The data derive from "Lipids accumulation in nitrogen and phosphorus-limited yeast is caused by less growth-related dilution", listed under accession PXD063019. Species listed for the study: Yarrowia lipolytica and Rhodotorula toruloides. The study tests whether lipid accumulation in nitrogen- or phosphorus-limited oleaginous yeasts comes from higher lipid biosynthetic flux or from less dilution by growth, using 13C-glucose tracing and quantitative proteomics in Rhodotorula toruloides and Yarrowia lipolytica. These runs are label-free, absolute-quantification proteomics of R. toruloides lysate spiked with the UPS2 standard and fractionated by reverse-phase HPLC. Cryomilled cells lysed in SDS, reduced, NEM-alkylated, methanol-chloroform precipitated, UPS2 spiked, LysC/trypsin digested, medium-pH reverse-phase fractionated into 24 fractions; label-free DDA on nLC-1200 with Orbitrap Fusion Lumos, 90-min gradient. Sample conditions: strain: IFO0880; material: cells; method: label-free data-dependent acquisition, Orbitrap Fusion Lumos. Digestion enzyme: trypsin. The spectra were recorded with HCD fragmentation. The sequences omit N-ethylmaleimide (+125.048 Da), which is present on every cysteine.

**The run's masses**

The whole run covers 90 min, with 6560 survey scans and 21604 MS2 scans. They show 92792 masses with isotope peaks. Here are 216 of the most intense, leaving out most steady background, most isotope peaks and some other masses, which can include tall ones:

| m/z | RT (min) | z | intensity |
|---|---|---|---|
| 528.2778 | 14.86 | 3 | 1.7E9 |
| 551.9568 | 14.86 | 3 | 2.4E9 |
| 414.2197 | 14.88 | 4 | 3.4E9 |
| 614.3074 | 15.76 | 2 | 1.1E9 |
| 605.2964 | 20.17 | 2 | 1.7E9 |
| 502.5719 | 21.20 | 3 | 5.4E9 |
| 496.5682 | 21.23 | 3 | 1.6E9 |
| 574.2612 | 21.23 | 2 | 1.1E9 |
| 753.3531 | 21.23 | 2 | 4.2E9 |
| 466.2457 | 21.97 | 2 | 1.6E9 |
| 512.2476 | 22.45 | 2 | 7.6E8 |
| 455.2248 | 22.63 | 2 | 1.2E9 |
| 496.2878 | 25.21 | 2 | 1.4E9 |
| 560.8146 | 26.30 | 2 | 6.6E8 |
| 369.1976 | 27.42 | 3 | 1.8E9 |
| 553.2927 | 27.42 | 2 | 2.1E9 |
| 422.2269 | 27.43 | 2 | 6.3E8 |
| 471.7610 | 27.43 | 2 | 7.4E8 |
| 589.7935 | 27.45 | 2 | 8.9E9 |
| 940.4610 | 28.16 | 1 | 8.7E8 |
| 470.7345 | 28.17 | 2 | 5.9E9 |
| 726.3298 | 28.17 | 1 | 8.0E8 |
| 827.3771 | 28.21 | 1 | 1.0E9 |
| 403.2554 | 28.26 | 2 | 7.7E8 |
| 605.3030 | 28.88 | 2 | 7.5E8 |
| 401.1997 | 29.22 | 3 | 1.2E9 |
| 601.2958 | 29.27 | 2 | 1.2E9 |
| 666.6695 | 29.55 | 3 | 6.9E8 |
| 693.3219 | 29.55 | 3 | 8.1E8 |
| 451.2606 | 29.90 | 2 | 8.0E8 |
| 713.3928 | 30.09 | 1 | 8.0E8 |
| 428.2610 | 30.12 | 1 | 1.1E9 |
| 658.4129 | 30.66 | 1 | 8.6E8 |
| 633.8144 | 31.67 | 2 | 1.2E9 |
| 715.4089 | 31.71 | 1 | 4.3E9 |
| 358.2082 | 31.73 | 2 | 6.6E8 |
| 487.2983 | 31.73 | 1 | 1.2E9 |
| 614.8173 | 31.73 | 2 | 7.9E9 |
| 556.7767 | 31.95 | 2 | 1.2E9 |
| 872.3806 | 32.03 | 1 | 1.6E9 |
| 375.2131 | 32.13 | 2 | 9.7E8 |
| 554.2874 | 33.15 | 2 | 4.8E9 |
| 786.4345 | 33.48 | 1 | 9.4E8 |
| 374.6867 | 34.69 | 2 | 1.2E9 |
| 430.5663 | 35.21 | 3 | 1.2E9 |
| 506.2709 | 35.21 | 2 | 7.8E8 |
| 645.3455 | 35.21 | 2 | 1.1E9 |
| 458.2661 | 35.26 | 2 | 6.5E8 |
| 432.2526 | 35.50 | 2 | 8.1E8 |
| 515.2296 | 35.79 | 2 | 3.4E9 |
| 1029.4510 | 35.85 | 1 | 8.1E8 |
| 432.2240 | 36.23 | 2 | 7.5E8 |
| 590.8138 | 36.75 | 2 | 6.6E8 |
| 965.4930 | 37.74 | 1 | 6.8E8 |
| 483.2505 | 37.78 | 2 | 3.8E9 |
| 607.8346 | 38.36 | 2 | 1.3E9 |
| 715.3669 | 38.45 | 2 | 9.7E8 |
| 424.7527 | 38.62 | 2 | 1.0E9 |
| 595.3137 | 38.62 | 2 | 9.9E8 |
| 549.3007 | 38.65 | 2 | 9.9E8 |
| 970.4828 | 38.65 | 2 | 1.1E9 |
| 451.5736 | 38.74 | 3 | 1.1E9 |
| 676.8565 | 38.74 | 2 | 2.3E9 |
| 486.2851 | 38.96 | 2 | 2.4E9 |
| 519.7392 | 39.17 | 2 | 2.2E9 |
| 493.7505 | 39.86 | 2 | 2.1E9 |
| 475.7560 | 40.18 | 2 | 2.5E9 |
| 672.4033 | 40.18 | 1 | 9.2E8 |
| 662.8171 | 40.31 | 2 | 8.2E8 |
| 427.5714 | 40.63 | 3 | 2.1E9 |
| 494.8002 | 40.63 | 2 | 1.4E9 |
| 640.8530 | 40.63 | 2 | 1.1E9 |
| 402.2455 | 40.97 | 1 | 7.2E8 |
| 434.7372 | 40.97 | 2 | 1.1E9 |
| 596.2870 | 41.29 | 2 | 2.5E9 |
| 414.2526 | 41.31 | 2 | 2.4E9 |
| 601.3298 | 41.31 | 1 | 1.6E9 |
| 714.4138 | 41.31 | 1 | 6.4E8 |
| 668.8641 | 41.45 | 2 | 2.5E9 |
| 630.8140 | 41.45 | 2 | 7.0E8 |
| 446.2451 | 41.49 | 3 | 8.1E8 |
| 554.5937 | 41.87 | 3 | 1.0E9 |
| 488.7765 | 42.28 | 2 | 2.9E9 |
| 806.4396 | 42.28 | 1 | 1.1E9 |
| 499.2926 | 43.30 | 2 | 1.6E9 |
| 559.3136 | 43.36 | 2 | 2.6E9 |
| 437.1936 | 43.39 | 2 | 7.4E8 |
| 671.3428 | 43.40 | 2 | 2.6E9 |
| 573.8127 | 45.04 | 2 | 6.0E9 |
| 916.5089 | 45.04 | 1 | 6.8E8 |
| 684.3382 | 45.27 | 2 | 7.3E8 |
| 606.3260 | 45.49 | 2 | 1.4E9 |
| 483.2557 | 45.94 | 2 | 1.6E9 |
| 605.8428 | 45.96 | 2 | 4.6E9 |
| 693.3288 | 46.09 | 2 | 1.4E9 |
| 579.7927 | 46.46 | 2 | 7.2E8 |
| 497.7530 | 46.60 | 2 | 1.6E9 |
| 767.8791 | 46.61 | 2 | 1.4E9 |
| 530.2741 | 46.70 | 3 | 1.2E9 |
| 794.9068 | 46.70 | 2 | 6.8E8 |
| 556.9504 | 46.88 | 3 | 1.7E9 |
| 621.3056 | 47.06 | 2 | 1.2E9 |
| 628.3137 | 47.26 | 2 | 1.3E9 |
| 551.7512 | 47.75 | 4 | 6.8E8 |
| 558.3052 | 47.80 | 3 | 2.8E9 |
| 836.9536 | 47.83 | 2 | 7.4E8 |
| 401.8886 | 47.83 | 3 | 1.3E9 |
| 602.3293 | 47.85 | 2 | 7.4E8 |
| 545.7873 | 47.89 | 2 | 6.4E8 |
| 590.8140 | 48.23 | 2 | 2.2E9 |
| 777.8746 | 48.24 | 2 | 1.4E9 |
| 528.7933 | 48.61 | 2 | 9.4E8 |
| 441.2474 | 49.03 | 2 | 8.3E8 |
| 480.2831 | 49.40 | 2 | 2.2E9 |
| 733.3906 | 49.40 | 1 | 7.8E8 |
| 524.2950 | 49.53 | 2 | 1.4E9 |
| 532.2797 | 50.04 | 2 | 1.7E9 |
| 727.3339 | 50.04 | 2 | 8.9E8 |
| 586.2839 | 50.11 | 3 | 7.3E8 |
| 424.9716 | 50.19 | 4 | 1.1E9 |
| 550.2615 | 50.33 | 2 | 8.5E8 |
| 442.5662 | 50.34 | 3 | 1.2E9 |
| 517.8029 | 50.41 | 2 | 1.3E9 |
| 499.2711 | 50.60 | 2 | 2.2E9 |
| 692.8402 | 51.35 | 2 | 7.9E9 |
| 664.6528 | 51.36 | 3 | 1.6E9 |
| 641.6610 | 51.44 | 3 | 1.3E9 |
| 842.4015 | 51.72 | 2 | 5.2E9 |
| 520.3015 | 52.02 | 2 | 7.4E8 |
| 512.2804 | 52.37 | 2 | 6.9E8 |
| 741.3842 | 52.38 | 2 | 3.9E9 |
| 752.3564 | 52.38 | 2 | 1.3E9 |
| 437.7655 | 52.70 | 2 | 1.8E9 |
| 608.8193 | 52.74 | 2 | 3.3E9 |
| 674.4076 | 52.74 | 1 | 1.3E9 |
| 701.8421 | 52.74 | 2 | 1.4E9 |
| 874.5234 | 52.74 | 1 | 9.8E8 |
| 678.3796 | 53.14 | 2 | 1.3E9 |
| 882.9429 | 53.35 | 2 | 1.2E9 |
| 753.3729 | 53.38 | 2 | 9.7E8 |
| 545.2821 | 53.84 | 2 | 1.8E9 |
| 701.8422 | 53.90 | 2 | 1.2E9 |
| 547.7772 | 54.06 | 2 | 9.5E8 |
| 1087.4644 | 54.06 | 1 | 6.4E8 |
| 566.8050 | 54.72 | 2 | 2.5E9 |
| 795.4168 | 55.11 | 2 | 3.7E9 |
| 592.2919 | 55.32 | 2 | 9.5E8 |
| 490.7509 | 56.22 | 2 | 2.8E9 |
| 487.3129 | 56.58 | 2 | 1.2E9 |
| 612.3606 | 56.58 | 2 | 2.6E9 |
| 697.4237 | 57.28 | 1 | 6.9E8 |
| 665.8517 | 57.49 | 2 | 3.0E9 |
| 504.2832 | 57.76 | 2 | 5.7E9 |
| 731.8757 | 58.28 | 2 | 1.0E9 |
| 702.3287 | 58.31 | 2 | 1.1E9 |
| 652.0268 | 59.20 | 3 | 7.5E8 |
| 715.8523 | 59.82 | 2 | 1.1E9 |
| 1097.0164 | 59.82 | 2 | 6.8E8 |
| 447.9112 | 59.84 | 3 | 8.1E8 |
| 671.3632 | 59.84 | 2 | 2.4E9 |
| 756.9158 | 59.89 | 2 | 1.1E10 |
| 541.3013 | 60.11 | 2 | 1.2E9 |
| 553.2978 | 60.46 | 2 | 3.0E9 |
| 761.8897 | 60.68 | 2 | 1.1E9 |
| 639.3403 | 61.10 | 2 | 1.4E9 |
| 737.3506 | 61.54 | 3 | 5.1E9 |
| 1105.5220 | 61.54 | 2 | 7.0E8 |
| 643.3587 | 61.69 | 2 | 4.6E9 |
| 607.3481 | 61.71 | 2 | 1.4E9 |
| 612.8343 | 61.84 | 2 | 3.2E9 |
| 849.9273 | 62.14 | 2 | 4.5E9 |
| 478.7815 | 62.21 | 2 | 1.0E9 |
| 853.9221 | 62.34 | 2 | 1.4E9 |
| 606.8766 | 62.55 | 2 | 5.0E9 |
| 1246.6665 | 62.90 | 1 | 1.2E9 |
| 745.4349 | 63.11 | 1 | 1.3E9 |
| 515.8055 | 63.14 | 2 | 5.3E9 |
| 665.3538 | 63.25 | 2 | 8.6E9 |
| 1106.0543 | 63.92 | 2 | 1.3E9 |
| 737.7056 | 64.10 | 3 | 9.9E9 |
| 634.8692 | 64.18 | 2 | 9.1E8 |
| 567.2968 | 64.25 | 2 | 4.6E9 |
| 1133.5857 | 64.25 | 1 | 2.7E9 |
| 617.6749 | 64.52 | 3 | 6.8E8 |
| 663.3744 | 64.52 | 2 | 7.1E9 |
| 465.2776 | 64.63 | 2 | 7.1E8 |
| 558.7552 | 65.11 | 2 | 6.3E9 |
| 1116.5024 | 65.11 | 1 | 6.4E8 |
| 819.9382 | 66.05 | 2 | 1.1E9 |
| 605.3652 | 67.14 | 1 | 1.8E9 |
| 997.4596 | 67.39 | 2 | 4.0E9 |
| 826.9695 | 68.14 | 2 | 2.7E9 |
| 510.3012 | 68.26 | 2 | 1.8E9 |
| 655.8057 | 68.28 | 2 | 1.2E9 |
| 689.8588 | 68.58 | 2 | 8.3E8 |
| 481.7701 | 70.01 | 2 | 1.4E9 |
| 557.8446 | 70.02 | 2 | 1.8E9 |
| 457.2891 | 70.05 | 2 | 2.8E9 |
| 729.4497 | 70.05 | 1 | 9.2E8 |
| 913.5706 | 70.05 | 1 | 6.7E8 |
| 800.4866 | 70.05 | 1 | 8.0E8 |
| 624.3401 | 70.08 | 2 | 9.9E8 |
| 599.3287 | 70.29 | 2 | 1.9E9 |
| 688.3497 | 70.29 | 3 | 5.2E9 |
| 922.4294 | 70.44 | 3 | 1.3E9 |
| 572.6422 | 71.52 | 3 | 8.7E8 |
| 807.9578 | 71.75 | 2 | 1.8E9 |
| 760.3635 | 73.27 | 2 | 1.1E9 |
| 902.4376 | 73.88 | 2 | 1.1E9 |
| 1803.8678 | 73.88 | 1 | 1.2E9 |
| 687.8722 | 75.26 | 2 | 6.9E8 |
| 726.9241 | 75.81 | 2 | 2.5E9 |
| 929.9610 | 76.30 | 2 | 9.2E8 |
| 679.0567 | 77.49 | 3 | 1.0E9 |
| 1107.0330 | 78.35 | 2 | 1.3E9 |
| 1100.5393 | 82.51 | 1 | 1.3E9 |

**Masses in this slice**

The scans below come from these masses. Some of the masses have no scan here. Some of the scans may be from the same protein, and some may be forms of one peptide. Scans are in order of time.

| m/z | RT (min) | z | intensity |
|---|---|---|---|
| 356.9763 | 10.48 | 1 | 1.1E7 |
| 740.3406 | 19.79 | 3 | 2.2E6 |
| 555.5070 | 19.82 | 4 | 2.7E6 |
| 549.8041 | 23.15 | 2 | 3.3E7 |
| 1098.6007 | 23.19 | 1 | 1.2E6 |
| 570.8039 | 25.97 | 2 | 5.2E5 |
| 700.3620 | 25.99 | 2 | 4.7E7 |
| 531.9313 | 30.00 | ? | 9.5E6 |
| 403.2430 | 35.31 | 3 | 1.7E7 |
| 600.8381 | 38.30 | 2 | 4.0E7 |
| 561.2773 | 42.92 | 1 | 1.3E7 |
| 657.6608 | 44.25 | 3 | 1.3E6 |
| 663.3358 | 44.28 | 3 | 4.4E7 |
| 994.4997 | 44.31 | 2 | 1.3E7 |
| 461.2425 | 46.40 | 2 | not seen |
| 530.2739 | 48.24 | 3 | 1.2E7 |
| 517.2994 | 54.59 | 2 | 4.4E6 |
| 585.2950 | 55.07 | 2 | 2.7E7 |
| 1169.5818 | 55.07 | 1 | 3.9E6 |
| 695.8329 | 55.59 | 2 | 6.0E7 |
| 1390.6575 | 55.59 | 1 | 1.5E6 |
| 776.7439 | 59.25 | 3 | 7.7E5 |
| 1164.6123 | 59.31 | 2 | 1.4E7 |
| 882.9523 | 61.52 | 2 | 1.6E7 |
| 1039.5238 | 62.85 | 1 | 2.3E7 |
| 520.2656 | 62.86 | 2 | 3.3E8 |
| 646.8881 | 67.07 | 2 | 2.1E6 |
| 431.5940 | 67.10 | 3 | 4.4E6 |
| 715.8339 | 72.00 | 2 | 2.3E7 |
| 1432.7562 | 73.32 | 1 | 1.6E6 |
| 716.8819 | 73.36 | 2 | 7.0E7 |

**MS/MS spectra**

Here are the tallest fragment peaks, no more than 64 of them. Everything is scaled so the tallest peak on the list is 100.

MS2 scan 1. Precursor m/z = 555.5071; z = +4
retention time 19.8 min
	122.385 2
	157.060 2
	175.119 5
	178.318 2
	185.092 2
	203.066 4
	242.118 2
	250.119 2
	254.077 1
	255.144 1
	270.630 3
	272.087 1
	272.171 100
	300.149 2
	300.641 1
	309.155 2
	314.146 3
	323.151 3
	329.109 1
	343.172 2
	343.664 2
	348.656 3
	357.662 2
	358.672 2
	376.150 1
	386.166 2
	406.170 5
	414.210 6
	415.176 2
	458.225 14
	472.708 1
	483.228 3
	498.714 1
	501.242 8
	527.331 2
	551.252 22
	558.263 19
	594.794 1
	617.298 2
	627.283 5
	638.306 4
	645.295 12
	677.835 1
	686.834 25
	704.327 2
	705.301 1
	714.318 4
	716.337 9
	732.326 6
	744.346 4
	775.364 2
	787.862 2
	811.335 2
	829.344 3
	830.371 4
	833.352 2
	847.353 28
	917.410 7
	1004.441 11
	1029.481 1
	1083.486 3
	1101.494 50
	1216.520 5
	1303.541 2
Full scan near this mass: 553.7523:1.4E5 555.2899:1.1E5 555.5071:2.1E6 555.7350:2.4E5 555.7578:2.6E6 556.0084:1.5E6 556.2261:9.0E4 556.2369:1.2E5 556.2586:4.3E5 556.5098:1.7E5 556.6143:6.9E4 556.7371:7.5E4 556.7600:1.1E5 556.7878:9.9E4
Peaks accounted for: y2 272.171, b9 847.353, y12^2 686.834, precursor-17^4 551.252, b6 558.263, y12^3 458.225, b7 645.295, internal PSRPYD 716.337, b5 501.242, b4 414.210, b8 732.326, y1 175.119, b7-18 627.283, b8-18 714.318, y13^2 744.346, internal SD 203.066, y11^2 638.306, b7^2 323.151, b7-18^2 314.146, b9-18 829.344, b5-18 483.228, b6-18^2 270.630, b8-18^2 357.662, internal PS 185.092, b9-18^2 415.176, y14^2 787.862, b3 343.172, a8 704.327, b5-18^2 242.118, internal PSSN 386.166, a7 617.298, y10^2 594.794, b10^2 472.708, internal PYD 376.150, y2-17 255.144, y12-18^2 677.835
Match: RGEASGSSDPSSNPSRPYDPR
P(correct): 0.99

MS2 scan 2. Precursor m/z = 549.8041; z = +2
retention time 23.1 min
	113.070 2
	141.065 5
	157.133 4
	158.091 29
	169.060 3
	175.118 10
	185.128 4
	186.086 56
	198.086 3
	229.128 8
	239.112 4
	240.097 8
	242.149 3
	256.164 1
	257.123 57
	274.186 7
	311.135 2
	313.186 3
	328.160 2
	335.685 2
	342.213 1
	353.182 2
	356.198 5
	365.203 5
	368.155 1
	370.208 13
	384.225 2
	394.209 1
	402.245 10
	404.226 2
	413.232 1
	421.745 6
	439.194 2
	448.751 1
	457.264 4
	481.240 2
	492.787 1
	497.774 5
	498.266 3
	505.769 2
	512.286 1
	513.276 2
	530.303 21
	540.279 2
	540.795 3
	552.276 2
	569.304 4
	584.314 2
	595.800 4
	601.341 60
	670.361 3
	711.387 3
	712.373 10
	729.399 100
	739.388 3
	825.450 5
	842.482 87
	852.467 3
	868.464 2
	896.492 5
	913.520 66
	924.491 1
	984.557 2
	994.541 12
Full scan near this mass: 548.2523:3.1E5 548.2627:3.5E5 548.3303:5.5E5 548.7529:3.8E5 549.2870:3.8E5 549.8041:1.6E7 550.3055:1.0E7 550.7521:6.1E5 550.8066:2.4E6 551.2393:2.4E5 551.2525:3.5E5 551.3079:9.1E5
Peaks accounted for: y6 729.399, y7 842.482, y8 913.520, y5 601.341, b3 257.123, b2 186.086, a2 158.091, y4 530.303, b4 370.208, y3 402.245, y6-17 712.373, y1 175.118, a3 229.128, b3-17 240.097, y2 274.186, y7^2 421.745, y6^2 365.203, y7-17 825.450, y8-17 896.492, internal AL-28 157.133, y8^2 457.264, internal AL 185.128, b3-18 239.112, b6 569.304, b5 498.266, internal LQ 242.149, internal ALQ 313.186, b2-17 169.060, precursor-18^2 540.795, y9 984.557, y5-17 584.314, b6-17 552.276, b5-17 481.240, b4-17 353.182, internal QAQ 328.160, y4-17 513.276, internal AALQ 384.225, internal AAL 256.164, y7-17^2 413.232, b9 924.491, y8-17^2 448.751, y9^2 492.787, a4 342.213
Match: NAALQAQQVR
P(correct): 0.99

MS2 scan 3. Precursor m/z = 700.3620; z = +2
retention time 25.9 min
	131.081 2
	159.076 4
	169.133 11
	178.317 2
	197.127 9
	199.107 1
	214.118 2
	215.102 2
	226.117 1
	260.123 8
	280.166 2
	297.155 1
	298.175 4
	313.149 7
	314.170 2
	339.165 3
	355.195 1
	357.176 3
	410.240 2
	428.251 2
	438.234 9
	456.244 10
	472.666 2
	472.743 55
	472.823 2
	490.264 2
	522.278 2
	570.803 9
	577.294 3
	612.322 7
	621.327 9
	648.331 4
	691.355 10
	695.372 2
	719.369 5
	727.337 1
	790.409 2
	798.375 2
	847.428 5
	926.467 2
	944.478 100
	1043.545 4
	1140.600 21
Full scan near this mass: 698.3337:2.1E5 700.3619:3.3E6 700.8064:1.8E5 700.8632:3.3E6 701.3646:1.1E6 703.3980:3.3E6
Peaks accounted for: y12 944.478, y12^2 472.743, y14 1140.600, internal PV-28 169.133, precursor-18^2 691.355, b5 456.244, y14^2 570.803, b5-18 438.234, y15^2 621.327, internal PV 197.127, b3 260.123, y15-18^2 612.322, y9 719.369, y11 847.428, y8 648.331, y13 1043.545, internal TPV 298.175, b2 159.076, y7 577.294, b4-18 339.165, b4 357.176, y12-18 926.467, a5 428.251, y10 790.409, a2 131.081, y13^2 522.278, y6 490.264, internal AAA 214.118, internal TPV-18 280.166, internal PGA 226.117, internal TP 199.107, internal PGAA 297.155
Match: SATPVPGAAASGSGAAK
P(correct): 0.99

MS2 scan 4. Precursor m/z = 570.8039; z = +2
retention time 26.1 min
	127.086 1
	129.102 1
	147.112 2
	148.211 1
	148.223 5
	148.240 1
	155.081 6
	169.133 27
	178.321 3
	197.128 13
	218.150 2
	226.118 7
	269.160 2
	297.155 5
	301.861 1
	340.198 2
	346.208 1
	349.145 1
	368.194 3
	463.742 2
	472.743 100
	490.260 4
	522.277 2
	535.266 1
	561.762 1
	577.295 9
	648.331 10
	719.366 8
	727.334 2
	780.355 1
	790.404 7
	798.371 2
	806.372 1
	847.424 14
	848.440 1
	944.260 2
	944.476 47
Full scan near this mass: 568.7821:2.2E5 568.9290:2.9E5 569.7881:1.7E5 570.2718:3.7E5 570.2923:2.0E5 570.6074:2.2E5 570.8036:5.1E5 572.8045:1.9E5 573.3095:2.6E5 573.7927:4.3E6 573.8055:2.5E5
Against scan 3, the neutral mass is about 259.12 Da lighter. The two peak together, so the shorter may have broken off the longer in the ion source. Recurring here: scan 3's y7, y8, y9, y10, y11, y12, y12^2 and y13^2. Shifted by that mass: scan 3's b5 to 197.128 (b2 here).
Peaks accounted for: y12^2 472.743, y12 944.476, a2 169.133, y11 847.424, b2 197.128, y8 648.331, y7 577.295, y9 719.366, internal PGA 226.118, y10 790.404, internal PG 155.081, internal PGAA 297.155, y6 490.260, internal PGAAA 368.194, y1 147.112, y12-18^2 463.742, y13^2 522.277, y2 218.150, y1-18 129.102, y4 346.208, internal PG-28 127.086
Match: PVPGAAASGSGAAK
P(correct): 0.99

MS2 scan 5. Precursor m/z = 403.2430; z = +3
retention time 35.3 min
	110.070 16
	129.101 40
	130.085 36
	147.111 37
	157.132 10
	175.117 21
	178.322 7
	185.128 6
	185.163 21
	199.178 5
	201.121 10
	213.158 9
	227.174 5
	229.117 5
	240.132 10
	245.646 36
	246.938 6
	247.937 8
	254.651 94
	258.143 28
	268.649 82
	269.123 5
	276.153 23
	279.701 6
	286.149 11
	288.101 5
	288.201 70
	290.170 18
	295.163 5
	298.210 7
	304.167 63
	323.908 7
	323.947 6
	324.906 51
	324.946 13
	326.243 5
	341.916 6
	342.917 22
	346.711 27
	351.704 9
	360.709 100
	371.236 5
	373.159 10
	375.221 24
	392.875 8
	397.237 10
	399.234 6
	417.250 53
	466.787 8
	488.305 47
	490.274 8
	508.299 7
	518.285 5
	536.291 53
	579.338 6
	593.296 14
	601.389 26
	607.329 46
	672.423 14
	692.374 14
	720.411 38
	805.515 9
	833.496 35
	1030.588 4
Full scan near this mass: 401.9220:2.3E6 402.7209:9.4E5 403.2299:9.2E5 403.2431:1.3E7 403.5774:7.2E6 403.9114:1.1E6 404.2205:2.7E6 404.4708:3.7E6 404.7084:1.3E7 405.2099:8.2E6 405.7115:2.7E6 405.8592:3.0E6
Peaks accounted for: b6^2 360.709, b4^2 268.649, b5^2 304.167, b7^2 417.250, b4 536.291, y4 488.305, b5 607.329, y1-18 129.101, b6 720.411, y1 147.111, y1-17 130.085, b7 833.496, y2-18 258.143, y5 601.389, y3 375.221, y2 276.153, internal LV-28 185.163, imm H 110.070, y6 672.423, b2 286.149, internal VE-28 201.121, internal AL-28 157.132, precursor-18^3 397.237, b6-18^2 351.704, internal LV 213.158, b8^2 466.787, a4 508.299, internal ALL 298.210, b3 399.234, internal AL 185.128, b5-18^2 295.163, internal LL-28 199.178, internal VE 229.117, internal LL 227.174, internal LLV 326.243, b2-17 269.123, b4-18 518.285, a3 371.236
Match: ERLHALLVEK
P(correct): 0.99

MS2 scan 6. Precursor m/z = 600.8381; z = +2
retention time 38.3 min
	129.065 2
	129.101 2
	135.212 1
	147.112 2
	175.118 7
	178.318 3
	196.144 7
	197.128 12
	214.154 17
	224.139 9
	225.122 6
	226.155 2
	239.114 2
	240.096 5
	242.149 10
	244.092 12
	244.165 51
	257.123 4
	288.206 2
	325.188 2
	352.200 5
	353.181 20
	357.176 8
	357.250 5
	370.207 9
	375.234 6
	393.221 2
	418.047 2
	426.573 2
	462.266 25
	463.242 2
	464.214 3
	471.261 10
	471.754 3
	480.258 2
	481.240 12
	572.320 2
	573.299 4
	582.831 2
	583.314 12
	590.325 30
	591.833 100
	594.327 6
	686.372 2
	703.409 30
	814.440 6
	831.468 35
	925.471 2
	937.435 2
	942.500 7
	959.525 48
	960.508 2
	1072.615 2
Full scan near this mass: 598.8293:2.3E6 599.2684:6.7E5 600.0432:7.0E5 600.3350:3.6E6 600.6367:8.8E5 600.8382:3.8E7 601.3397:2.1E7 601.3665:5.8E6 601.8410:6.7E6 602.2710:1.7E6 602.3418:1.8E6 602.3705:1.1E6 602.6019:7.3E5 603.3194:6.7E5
Peaks accounted for: precursor-18^2 591.833, y8 959.525, y7 831.468, y6 703.409, y5 590.325, y4 462.266, b3-17 353.181, a2 214.154, b4-17 481.240, b2 242.149, y8-18^2 471.261, b3 370.207, b2-18 224.139, y1 175.118, y8-17 942.500, y3 375.234, b2-17 225.122, y7-17 814.440, b5-17 594.327, b3-18 352.200, y5-17 573.299, internal QQ 257.123, y8-17^2 471.754, y9 1072.615, y2 288.206, y5-18 572.320
Match: QLQQLQSSIR
P(correct): 0.99

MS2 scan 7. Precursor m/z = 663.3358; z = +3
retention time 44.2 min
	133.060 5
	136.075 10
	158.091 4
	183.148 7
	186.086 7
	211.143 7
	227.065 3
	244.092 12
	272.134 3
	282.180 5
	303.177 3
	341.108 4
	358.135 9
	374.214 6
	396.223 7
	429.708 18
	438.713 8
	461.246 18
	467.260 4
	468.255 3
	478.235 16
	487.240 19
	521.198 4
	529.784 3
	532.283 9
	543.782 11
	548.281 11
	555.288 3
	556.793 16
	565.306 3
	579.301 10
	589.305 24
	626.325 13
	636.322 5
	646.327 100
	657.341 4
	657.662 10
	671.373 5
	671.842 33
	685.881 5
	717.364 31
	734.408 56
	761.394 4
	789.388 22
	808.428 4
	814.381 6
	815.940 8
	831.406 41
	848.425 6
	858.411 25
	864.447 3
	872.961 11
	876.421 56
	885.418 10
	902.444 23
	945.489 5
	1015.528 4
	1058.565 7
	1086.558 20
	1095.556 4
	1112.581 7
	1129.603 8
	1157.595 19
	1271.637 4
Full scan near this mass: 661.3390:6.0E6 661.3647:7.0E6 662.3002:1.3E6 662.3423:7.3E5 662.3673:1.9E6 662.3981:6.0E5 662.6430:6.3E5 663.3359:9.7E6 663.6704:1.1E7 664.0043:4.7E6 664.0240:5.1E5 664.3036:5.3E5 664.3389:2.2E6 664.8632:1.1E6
Peaks accounted for: y8 646.327, b8 876.421, y10 831.406, b13^2 671.842, y9 717.364, b8-18 858.411, y7 589.305, y11 902.444, b7 789.388, b10 1086.558, b11 1157.595, b9^2 487.240, b8-18^2 429.708, y5 461.246, y13^2 556.793, b9-18^2 478.235, b6 626.325, y13-17^2 548.281, b10^2 543.782, imm Y 136.075, precursor-17^3 657.662, b11^2 579.301, y11-17 885.418, y6 532.283, b8^2 438.713, a11 1129.603, y13 1112.581, internal PL-28 183.148, a10 1058.565, internal PLAN 396.223, internal AN 186.086, internal PL 211.143, y10-17 814.381, a8 848.425, y4 374.214, internal PLA 282.180, b12^2 636.322, internal PLANA 467.260, b12 1271.637, y12 1015.528, y1-17 158.091, y13-17 1095.556, a7 761.394, b5 555.288, y3 303.177, b4 468.255, b2 272.134
Match: DRPVSAYSPLANAGGASAAGR
P(correct): 0.99

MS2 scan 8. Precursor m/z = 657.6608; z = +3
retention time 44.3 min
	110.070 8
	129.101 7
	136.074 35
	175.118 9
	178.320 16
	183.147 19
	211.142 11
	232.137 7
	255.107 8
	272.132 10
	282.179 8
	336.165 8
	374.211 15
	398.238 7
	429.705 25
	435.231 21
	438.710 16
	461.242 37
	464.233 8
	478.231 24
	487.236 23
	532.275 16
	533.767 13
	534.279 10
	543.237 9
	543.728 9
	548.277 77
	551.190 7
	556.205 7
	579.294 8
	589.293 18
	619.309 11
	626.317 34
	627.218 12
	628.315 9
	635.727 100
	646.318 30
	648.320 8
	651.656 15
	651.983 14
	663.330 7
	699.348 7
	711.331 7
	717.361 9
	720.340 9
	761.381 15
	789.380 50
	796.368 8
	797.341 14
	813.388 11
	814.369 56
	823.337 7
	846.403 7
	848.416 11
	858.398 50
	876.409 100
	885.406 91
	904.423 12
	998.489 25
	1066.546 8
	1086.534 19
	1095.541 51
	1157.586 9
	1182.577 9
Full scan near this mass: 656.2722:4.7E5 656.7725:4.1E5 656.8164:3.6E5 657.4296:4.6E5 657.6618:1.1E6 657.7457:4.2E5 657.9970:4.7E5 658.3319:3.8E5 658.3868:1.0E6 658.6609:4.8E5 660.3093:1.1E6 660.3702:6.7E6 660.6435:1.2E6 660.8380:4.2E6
Relative to scan 7, the neutral mass is about 17.02 Da lighter. Recurring here: scan 7's b11, b11^2, y4, y5, y6, y7, y8 and y9. Shifted by that mass, divided by the ion's charge: that scan's b13^2 to 663.330, y10 to 814.369, y11 to 885.406, y12 to 998.489, y13 to 1095.541.
Peaks accounted for: b8 876.409, y11 885.406, y13^2 548.277, y10 814.369, y13 1095.541, b8-18 858.398, b7 789.380, y5 461.242, imm Y 136.074, b6 626.317, y8 646.318, y12 998.489, b8-18^2 429.705, b9-18^2 478.231, b9^2 487.236, b10 1086.534, internal PL-28 183.147, y7 589.293, b8^2 438.710, y6 532.275, y4 374.211, a7 761.381, precursor-18^3 651.656, precursor-17^3 651.983, y10-17 797.341, y20^3 619.309, internal PL 211.142, a8 848.416, b2 272.132, b11 1157.586, y8-18 628.315, b15^2 720.340, y14 1182.577, y1 175.118, y9 717.361, internal PLA 282.179, b2-17 255.107, b11^2 579.294, y10-18 796.368, b13^2 663.330, y2 232.137, y9-18 699.348, b15-18^2 711.331
Match: DRPVSAYSPLAN[-17.0265]AGGASAAGR
P(correct): 0.90

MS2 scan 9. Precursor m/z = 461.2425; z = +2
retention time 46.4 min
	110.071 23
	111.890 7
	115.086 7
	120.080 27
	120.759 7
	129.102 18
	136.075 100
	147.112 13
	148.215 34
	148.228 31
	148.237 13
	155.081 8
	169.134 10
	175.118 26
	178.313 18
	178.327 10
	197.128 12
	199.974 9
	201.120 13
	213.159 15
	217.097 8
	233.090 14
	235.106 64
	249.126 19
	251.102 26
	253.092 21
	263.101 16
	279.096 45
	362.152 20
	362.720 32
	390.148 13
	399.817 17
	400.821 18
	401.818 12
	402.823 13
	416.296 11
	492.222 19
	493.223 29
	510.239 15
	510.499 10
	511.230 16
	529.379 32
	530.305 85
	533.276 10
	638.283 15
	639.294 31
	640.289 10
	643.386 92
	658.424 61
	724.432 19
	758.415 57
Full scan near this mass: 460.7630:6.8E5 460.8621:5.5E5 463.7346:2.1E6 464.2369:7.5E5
Peaks accounted for: imm Y 136.075, y6 643.386, y5 530.305, y7 758.415, b2 279.096, y1 175.118, a2 251.102
Match: YDLGNALR
P(correct): 0.70

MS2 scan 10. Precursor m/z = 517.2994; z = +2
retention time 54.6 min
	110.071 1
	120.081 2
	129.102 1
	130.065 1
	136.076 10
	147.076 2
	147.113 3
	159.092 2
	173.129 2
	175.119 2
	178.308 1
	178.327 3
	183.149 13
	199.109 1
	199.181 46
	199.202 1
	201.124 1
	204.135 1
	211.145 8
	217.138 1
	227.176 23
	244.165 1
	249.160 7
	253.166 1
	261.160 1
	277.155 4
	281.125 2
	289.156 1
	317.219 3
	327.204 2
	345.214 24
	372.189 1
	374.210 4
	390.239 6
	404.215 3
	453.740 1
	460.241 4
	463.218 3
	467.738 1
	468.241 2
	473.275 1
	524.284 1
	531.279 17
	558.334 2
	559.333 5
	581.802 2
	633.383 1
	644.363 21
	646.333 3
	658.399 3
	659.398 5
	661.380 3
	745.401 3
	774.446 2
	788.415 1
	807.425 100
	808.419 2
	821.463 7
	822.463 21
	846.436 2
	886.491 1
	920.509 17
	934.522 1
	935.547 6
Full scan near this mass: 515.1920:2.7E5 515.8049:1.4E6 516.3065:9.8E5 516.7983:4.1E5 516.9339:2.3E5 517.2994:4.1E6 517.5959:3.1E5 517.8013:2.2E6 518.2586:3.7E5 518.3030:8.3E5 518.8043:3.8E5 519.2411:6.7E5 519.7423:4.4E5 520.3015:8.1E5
Peaks accounted for: y7 807.425, a2 199.181, y3 345.214, b2 227.176, y6 644.363, y8 920.509, y5 531.279, imm Y 136.076, internal LY-28 249.160, b3 390.239, y4 460.241, internal LY 277.155, y7^2 404.215, y1 147.113, internal YLAD 463.218, y3-18 327.204, y1-18 129.102, internal PT 199.109
Match: ILYLADPTK
P(correct): 0.99

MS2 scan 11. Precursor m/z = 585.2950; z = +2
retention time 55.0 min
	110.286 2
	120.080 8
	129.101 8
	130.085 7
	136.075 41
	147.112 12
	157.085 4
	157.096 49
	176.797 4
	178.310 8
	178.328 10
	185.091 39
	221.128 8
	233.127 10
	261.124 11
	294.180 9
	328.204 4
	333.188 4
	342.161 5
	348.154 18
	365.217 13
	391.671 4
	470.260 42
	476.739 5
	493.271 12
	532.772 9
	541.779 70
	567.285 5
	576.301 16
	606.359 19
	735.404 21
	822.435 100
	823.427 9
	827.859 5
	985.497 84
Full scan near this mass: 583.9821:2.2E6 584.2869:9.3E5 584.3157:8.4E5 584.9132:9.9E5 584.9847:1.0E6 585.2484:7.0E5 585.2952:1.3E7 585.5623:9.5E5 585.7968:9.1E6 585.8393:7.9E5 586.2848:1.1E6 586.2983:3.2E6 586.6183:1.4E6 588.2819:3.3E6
Peaks accounted for: y7 822.435, y8 985.497, y9^2 541.779, a2 157.096, imm Y 136.075, b2 185.091, y6 735.404, y5 606.359, b3 348.154, y3 365.217, y1 147.112, y4 493.271, internal PY 261.124, internal PY-28 233.127, y2 294.180, y9-18^2 532.772, y1-18 129.101, imm F 120.080, y1-17 130.085
Match: SPYSELQAFK
P(correct): 0.99

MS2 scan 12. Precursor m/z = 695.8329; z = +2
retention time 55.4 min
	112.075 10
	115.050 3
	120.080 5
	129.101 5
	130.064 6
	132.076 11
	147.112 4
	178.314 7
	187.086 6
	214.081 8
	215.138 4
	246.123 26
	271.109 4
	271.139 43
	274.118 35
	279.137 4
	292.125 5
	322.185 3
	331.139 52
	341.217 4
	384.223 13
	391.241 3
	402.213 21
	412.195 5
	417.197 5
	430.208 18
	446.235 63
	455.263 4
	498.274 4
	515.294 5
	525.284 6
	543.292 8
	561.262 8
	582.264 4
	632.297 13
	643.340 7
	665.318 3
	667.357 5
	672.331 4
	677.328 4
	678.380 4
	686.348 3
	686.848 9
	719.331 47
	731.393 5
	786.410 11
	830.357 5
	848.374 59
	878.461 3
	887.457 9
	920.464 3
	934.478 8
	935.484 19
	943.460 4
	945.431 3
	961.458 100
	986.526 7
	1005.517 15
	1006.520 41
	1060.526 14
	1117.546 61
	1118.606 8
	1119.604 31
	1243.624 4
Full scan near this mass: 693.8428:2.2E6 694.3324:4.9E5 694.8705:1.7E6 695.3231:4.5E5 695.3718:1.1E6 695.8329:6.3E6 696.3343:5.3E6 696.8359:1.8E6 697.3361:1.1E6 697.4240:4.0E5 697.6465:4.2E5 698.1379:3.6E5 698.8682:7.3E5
Peaks accounted for: y9 961.458, y4 446.235, y11 1117.546, y8 848.374, b3 331.139, y7 719.331, b2 274.118, a2 246.123, a4 402.213, b4 430.208, y10 1060.526, y6 632.297, y5 561.262, b5 543.292, b5-18 525.284, b4-18 412.195, y8-18 830.357, a5 515.294, b6 672.331, b9 945.431
Match: SWGVLESADPSSR
P(correct): 0.99

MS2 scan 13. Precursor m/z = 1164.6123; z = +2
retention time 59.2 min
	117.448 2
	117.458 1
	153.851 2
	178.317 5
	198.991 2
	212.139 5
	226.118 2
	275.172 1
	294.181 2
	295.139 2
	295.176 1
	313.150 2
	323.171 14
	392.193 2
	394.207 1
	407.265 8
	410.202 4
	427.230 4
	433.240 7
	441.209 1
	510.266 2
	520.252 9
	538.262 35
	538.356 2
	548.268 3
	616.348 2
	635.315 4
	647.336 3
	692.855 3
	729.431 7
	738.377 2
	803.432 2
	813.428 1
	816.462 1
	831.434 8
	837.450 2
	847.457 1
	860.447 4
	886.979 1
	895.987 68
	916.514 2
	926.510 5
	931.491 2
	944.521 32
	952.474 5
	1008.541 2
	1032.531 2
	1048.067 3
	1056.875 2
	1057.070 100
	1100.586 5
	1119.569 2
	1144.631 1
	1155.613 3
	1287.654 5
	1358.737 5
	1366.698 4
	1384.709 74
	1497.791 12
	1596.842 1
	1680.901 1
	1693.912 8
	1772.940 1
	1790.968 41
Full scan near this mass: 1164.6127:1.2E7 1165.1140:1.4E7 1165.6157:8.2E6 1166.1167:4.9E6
Peaks accounted for: y22^2 1057.070, y15 1384.709, y19^2 895.987, y19 1790.968, b6 538.262, b10 944.521, internal PPQ 323.171, y16 1497.791, b6-18 520.252, internal PPVL 407.265, b9 831.434, y18 1693.912, y4 433.240, y14 1287.654, b10-18 926.510, y23^2 1100.586, b7 635.315, b5 410.202, y15-18 1366.698, y9 860.447, y5 548.268, y22-18^2 1048.067, y6 647.336, y15^2 692.855, precursor-18^2 1155.613, a6 510.266, b4 313.150, y11 1032.531, y12 1119.569, b5-18 392.193, y8 803.432, internal PPQPPV 616.348, y21^2 1008.541, y10 931.491, internal PQ 226.118, internal PPV 294.181, b4-18 295.139, y19-18^2 886.979, y2 275.172, b9-18 813.428, y19-18 1772.940, y18^2 847.457
Match: AGSPPQPPVLPPASTAGGVVDGTQK
P(correct): 0.99

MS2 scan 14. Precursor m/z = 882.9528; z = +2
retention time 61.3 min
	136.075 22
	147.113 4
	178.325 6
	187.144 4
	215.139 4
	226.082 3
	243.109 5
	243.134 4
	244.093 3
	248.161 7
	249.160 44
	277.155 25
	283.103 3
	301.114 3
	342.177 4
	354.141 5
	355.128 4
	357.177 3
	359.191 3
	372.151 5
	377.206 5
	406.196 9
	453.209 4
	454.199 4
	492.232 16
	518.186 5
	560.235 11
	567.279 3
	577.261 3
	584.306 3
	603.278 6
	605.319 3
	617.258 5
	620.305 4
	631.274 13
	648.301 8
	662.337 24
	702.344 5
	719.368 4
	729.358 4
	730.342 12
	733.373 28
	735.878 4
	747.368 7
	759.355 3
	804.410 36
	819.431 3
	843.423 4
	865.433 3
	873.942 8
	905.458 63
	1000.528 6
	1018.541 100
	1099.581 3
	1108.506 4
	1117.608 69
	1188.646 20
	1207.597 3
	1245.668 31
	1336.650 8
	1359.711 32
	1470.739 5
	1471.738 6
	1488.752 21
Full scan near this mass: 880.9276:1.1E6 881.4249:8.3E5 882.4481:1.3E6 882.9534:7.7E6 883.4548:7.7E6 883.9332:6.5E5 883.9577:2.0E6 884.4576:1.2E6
Peaks accounted for: y10 1018.541, y11 1117.608, y9 905.458, a2 249.160, y8 804.410, y14 1359.711, y13 1245.668, y7 733.373, b2 277.155, y6 662.337, imm Y 136.075, y15 1488.752, y12 1188.646, y4 492.232, b6-17 631.274, b7-17 730.342, b5-17 560.235, b3 406.196, precursor-18^2 873.942, b6 648.301, y2 248.161, b7 747.368, y10-18 1000.528, y15-17 1471.738, internal NGA 243.109, internal ENGA 372.151, y3 377.206, y15-18 1470.739, b7-18 729.358, internal LT-28 187.144, a6 620.305, a7 719.368, b8-17 843.423, internal LE 243.134, y15-18^2 735.878, y1 147.113, internal LT 215.139, internal NGAV 342.177, y5 605.319, b5 577.261, internal LEN 357.177, internal EN-18 226.082, internal ENG-18 283.103, y3-18 359.191, internal EN 244.093, internal ENG 301.114
Match: YLENGAVLTAAGIDETK
P(correct): 0.99

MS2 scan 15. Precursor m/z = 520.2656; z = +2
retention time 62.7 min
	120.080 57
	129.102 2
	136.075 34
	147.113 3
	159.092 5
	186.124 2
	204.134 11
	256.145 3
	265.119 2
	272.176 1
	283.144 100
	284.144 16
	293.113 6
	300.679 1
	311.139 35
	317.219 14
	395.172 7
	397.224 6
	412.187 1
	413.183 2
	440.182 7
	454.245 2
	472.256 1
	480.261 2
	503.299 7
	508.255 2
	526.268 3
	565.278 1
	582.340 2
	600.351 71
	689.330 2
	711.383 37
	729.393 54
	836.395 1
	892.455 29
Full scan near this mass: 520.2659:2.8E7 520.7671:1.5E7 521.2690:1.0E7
Peaks accounted for: a2 283.144, y5 600.351, imm F 120.080, y6 729.393, y6-18 711.383, b2 311.139, imm Y 136.075, y7 892.455, y3 317.219, y2 204.134, internal EPW-18 395.172, y4 503.299, b3 440.182, internal PWL 397.224, internal YE 293.113, imm W 159.092, internal EPWL 526.268, y1 147.113, y1-18 129.102, internal YE-28 265.119, internal EPW 413.183, y2-18 186.124, internal PWLG 454.245, a3 412.187, y5^2 300.679, b6 836.395
Match: FYEPWLGK
P(correct): 0.99

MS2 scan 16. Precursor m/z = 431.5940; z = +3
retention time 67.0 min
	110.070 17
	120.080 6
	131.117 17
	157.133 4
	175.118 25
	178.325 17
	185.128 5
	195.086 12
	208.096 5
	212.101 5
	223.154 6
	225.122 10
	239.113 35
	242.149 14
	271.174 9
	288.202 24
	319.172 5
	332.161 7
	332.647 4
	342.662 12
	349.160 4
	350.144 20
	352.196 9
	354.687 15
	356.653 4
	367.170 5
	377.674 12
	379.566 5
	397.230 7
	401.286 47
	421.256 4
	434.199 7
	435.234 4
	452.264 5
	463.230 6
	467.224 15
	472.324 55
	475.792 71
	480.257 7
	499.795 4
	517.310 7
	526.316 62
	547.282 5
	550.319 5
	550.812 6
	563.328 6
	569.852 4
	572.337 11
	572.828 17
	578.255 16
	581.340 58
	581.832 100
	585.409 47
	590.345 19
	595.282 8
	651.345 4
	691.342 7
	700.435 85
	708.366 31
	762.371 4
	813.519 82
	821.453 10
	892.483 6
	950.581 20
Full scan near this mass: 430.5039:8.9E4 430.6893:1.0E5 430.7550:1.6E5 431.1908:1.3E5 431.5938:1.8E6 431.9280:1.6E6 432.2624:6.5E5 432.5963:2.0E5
Peaks accounted for: y10-17^2 581.832, y6 700.435, y7 813.519, y8^2 475.792, y9^2 526.316, y10-18^2 581.340, y4 472.324, y3 401.286, y5 585.409, internal TH 239.113, b6 708.366, y1 175.118, y2 288.202, y8 950.581, y10^2 590.345, imm H 110.070, internal THLD 467.224, b6^2 354.687, b2 242.149, b7 821.453, b2-17 225.122, internal THL 352.196, y2-17 271.174, b4 480.257, y9-18^2 517.310, b6-17 691.342, b4-17 463.230, b8 892.483, a4 452.264, internal QTH 367.170, internal LA 185.128, internal LA-28 157.133, internal QTH-18 349.160
Match: LQTHLDLALLR
P(correct): 0.99

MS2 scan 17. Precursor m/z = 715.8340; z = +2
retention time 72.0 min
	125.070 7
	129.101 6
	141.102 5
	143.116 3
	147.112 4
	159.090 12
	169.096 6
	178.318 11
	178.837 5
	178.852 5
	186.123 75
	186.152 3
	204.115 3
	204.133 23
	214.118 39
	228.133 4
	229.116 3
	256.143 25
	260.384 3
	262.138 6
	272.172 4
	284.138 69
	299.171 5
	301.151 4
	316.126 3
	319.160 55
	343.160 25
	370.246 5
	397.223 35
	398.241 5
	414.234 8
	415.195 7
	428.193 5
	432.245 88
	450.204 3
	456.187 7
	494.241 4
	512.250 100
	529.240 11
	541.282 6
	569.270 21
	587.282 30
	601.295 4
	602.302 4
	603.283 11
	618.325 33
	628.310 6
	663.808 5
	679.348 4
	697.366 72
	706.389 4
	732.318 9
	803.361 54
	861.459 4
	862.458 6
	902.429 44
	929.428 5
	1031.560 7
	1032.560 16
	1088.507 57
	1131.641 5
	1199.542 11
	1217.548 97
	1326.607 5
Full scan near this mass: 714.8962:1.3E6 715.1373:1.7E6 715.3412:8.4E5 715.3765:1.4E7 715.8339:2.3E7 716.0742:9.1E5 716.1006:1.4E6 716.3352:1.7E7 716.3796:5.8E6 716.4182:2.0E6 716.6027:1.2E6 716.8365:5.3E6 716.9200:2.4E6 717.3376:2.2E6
Peaks accounted for: y9 1217.548, a2 186.123, y8 1088.507, y6 803.361, y7 902.429, b2 214.118, b3 343.160, imm W 159.090, y9-18 1199.542, y4 603.283, b4 529.240, y5 732.318, internal VEW 415.195, b5 628.310, y2 262.138, y1-18 129.101, y1 147.112
Match: NVEWVAECIDK
P(correct): 0.99

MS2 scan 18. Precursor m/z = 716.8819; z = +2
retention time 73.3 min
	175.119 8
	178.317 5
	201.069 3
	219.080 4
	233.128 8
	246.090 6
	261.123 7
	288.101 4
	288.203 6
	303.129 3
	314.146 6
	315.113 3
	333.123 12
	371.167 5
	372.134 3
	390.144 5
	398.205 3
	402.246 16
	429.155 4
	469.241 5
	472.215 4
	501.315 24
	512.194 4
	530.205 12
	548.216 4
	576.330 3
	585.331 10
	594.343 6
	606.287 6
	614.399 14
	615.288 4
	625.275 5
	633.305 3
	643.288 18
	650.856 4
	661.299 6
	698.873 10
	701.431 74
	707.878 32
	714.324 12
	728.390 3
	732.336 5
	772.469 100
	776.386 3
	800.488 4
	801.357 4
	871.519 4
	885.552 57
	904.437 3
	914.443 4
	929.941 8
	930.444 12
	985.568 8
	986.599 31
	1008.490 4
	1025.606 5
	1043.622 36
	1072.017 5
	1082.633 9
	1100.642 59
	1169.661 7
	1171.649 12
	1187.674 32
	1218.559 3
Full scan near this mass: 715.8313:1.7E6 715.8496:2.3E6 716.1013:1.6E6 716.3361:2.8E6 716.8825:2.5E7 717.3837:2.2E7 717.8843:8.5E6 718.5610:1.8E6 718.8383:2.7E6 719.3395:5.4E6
Peaks accounted for: y7 772.469, y6 701.431, y11 1100.642, y8 885.552, y10 1043.622, precursor-18^2 707.878, y12 1187.674, y9 986.599, y4 501.315, b8-18 643.288, y3 402.246, y5 614.399, b4 333.123, b9-18 714.324, b7-18 530.205, y12-18^2 585.331, y11-18 1082.633, y1 175.119, y12-18 1169.661, b8 661.299, y12^2 594.343, b3 246.090, y2 288.203, b9 732.336, y10-18 1025.606, b5 390.144, b6-18 429.155, y13-18^2 650.856, b7 548.216, internal MS 219.080, b11-18 914.443, b10-18 801.357, b4-18 315.113, internal MS-18 201.069, internal SGGT 303.129, a8 633.305, b5-18 372.134
Match: GGMSGGTLASIVNLR
P(correct): 0.99

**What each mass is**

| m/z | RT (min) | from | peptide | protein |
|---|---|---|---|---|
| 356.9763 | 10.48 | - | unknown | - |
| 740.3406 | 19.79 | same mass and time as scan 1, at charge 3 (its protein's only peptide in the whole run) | RGEASGSSDPSSNPSRPYDPR | Uncharacterized protein (A0A0K3CR62) (rests on one peptide) |
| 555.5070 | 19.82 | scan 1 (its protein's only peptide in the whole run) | RGEASGSSDPSSNPSRPYDPR | Uncharacterized protein (A0A0K3CR62) (rests on one peptide) |
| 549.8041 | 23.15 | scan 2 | NAALQAQQVR | Smg-4/UPF3 family-domain containing protein (A0A0K3CGY6) |
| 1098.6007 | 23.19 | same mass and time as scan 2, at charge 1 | NAALQAQQVR | Smg-4/UPF3 family-domain containing protein (A0A0K3CGY6) |
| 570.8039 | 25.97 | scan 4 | PVPGAAASGSGAAK | Smg-4/UPF3 family-domain containing protein (A0A0K3CGY6) |
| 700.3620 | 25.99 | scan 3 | SATPVPGAAASGSGAAK | Smg-4/UPF3 family-domain containing protein (A0A0K3CGY6) |
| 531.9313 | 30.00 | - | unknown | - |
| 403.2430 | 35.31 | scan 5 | ERLHALLVEK | Aspartate aminotransferase (A0A0K3C7K8) |
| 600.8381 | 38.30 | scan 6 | QLQQLQSSIR | FGENESH: predicted gene_10.68 protein (A0A0K3CLR0) |
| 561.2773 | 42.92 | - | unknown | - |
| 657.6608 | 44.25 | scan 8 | DRPVSAYSPLAN[-17.0265]AGGASAAGR | Histone deacetylation protein Rxt3-domain containing protein (A0A2T0A499) |
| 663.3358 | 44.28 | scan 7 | DRPVSAYSPLANAGGASAAGR | Histone deacetylation protein Rxt3-domain containing protein (A0A2T0A499) |
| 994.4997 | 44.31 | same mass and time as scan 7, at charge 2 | DRPVSAYSPLANAGGASAAGR | Histone deacetylation protein Rxt3-domain containing protein (A0A2T0A499) |
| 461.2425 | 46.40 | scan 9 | YDLGNALR (uncertain) | BY PROTMAP: gi|647396996|emb|CDR39763.1| RHTO0S04e08922g1_1 [Rhodosporidium toruloides] (A0A0K3C6K2), if the peptide is right |
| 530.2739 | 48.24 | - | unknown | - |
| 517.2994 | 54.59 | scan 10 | ILYLADPTK | BY PROTMAP: gi|472584052|gb|EMS21668.1| AP-3 complex subunit beta-2 [Rhodosporidium toruloides NP11] gi|647400305|emb|CDR45660.1| RHTO0S11e03092g1_1 [Rhodosporidium toruloides] (A0A0K3CBA0) |
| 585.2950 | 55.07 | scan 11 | SPYSELQAFK | FGENESH: predicted gene_10.68 protein (A0A0K3CLR0) |
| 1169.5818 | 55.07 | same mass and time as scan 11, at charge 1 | SPYSELQAFK | FGENESH: predicted gene_10.68 protein (A0A0K3CLR0) |
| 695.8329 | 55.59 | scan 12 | SWGVLESADPSSR | Saccharopine dehydrogenase NADP binding domain-containing protein (A0A0K3CK17) |
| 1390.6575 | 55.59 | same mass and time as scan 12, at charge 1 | SWGVLESADPSSR | Saccharopine dehydrogenase NADP binding domain-containing protein (A0A0K3CK17) |
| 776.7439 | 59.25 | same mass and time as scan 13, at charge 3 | AGSPPQPPVLPPASTAGGVVDGTQK | Histone deacetylation protein Rxt3-domain containing protein (A0A2T0A499) |
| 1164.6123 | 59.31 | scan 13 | AGSPPQPPVLPPASTAGGVVDGTQK | Histone deacetylation protein Rxt3-domain containing protein (A0A2T0A499) |
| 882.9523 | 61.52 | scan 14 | YLENGAVLTAAGIDETK | BY PROTMAP: gi|472584052|gb|EMS21668.1| AP-3 complex subunit beta-2 [Rhodosporidium toruloides NP11] gi|647400305|emb|CDR45660.1| RHTO0S11e03092g1_1 [Rhodosporidium toruloides] (A0A0K3CBA0) |
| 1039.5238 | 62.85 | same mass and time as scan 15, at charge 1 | FYEPWLGK | Aspartate aminotransferase (A0A0K3C7K8) |
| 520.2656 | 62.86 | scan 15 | FYEPWLGK | Aspartate aminotransferase (A0A0K3C7K8) |
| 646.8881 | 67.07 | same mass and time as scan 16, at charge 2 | LQTHLDLALLR | FGENESH: predicted gene_10.68 protein (A0A0K3CLR0) |
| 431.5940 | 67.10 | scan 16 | LQTHLDLALLR | FGENESH: predicted gene_10.68 protein (A0A0K3CLR0) |
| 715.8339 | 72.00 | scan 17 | NVEWVAECIDK | Aspartate aminotransferase (A0A0K3C7K8) |
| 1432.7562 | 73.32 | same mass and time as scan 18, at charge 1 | GGMSGGTLASIVNLR | Saccharopine dehydrogenase NADP binding domain-containing protein (A0A0K3CK17) |
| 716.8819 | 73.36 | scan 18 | GGMSGGTLASIVNLR | Saccharopine dehydrogenase NADP binding domain-containing protein (A0A0K3CK17) |

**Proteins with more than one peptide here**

- Scans 2, 3 and 4: 3 peptides of Smg-4/UPF3 family-domain containing protein (FGENESH: predicted gene_7.98, A0A0K3CGY6). These scans cover residues 248-264 and 307-316 of its 444 residues.
- Scans 5, 15 and 17: 3 peptides of Aspartate aminotransferase (FGENESH: predicted gene_1.503, A0A0K3C7K8). These scans cover residues 150-157, 369-378 and 435-445 of its 451 residues.
- Scans 6, 11 and 16: 3 peptides of FGENESH: predicted gene_10.68 protein (FGENESH: predicted gene_10.68, A0A0K3CLR0). These scans cover residues 55-64, 645-655 and 786-795 of its 1880 residues.
- Scans 7, 8 and 13: 2 peptides of Histone deacetylation protein Rxt3-domain containing protein (AAT19DRAFT_16766, A0A2T0A499). These scans cover residues 249-294 of its 1006 residues.
- Scans 10 and 14: 2 peptides of BY PROTMAP: gi|472584052|gb|EMS21668.1| AP-3 complex subunit beta-2 [Rhodosporidium toruloides NP11] gi|647400305|emb|CDR45660.1| RHTO0S11e03092g1_1 [Rhodosporidium toruloides] (FGENESH: predicted gene_3.112, A0A0K3CBA0). These scans cover residues 48-64 and 193-201 of its 831 residues.
- Scans 12 and 18: 2 peptides of Saccharopine dehydrogenase NADP binding domain-containing protein (FGENESH: predicted gene_9.234, A0A0K3CK17). These scans cover residues 178-192 and 251-263 of its 422 residues.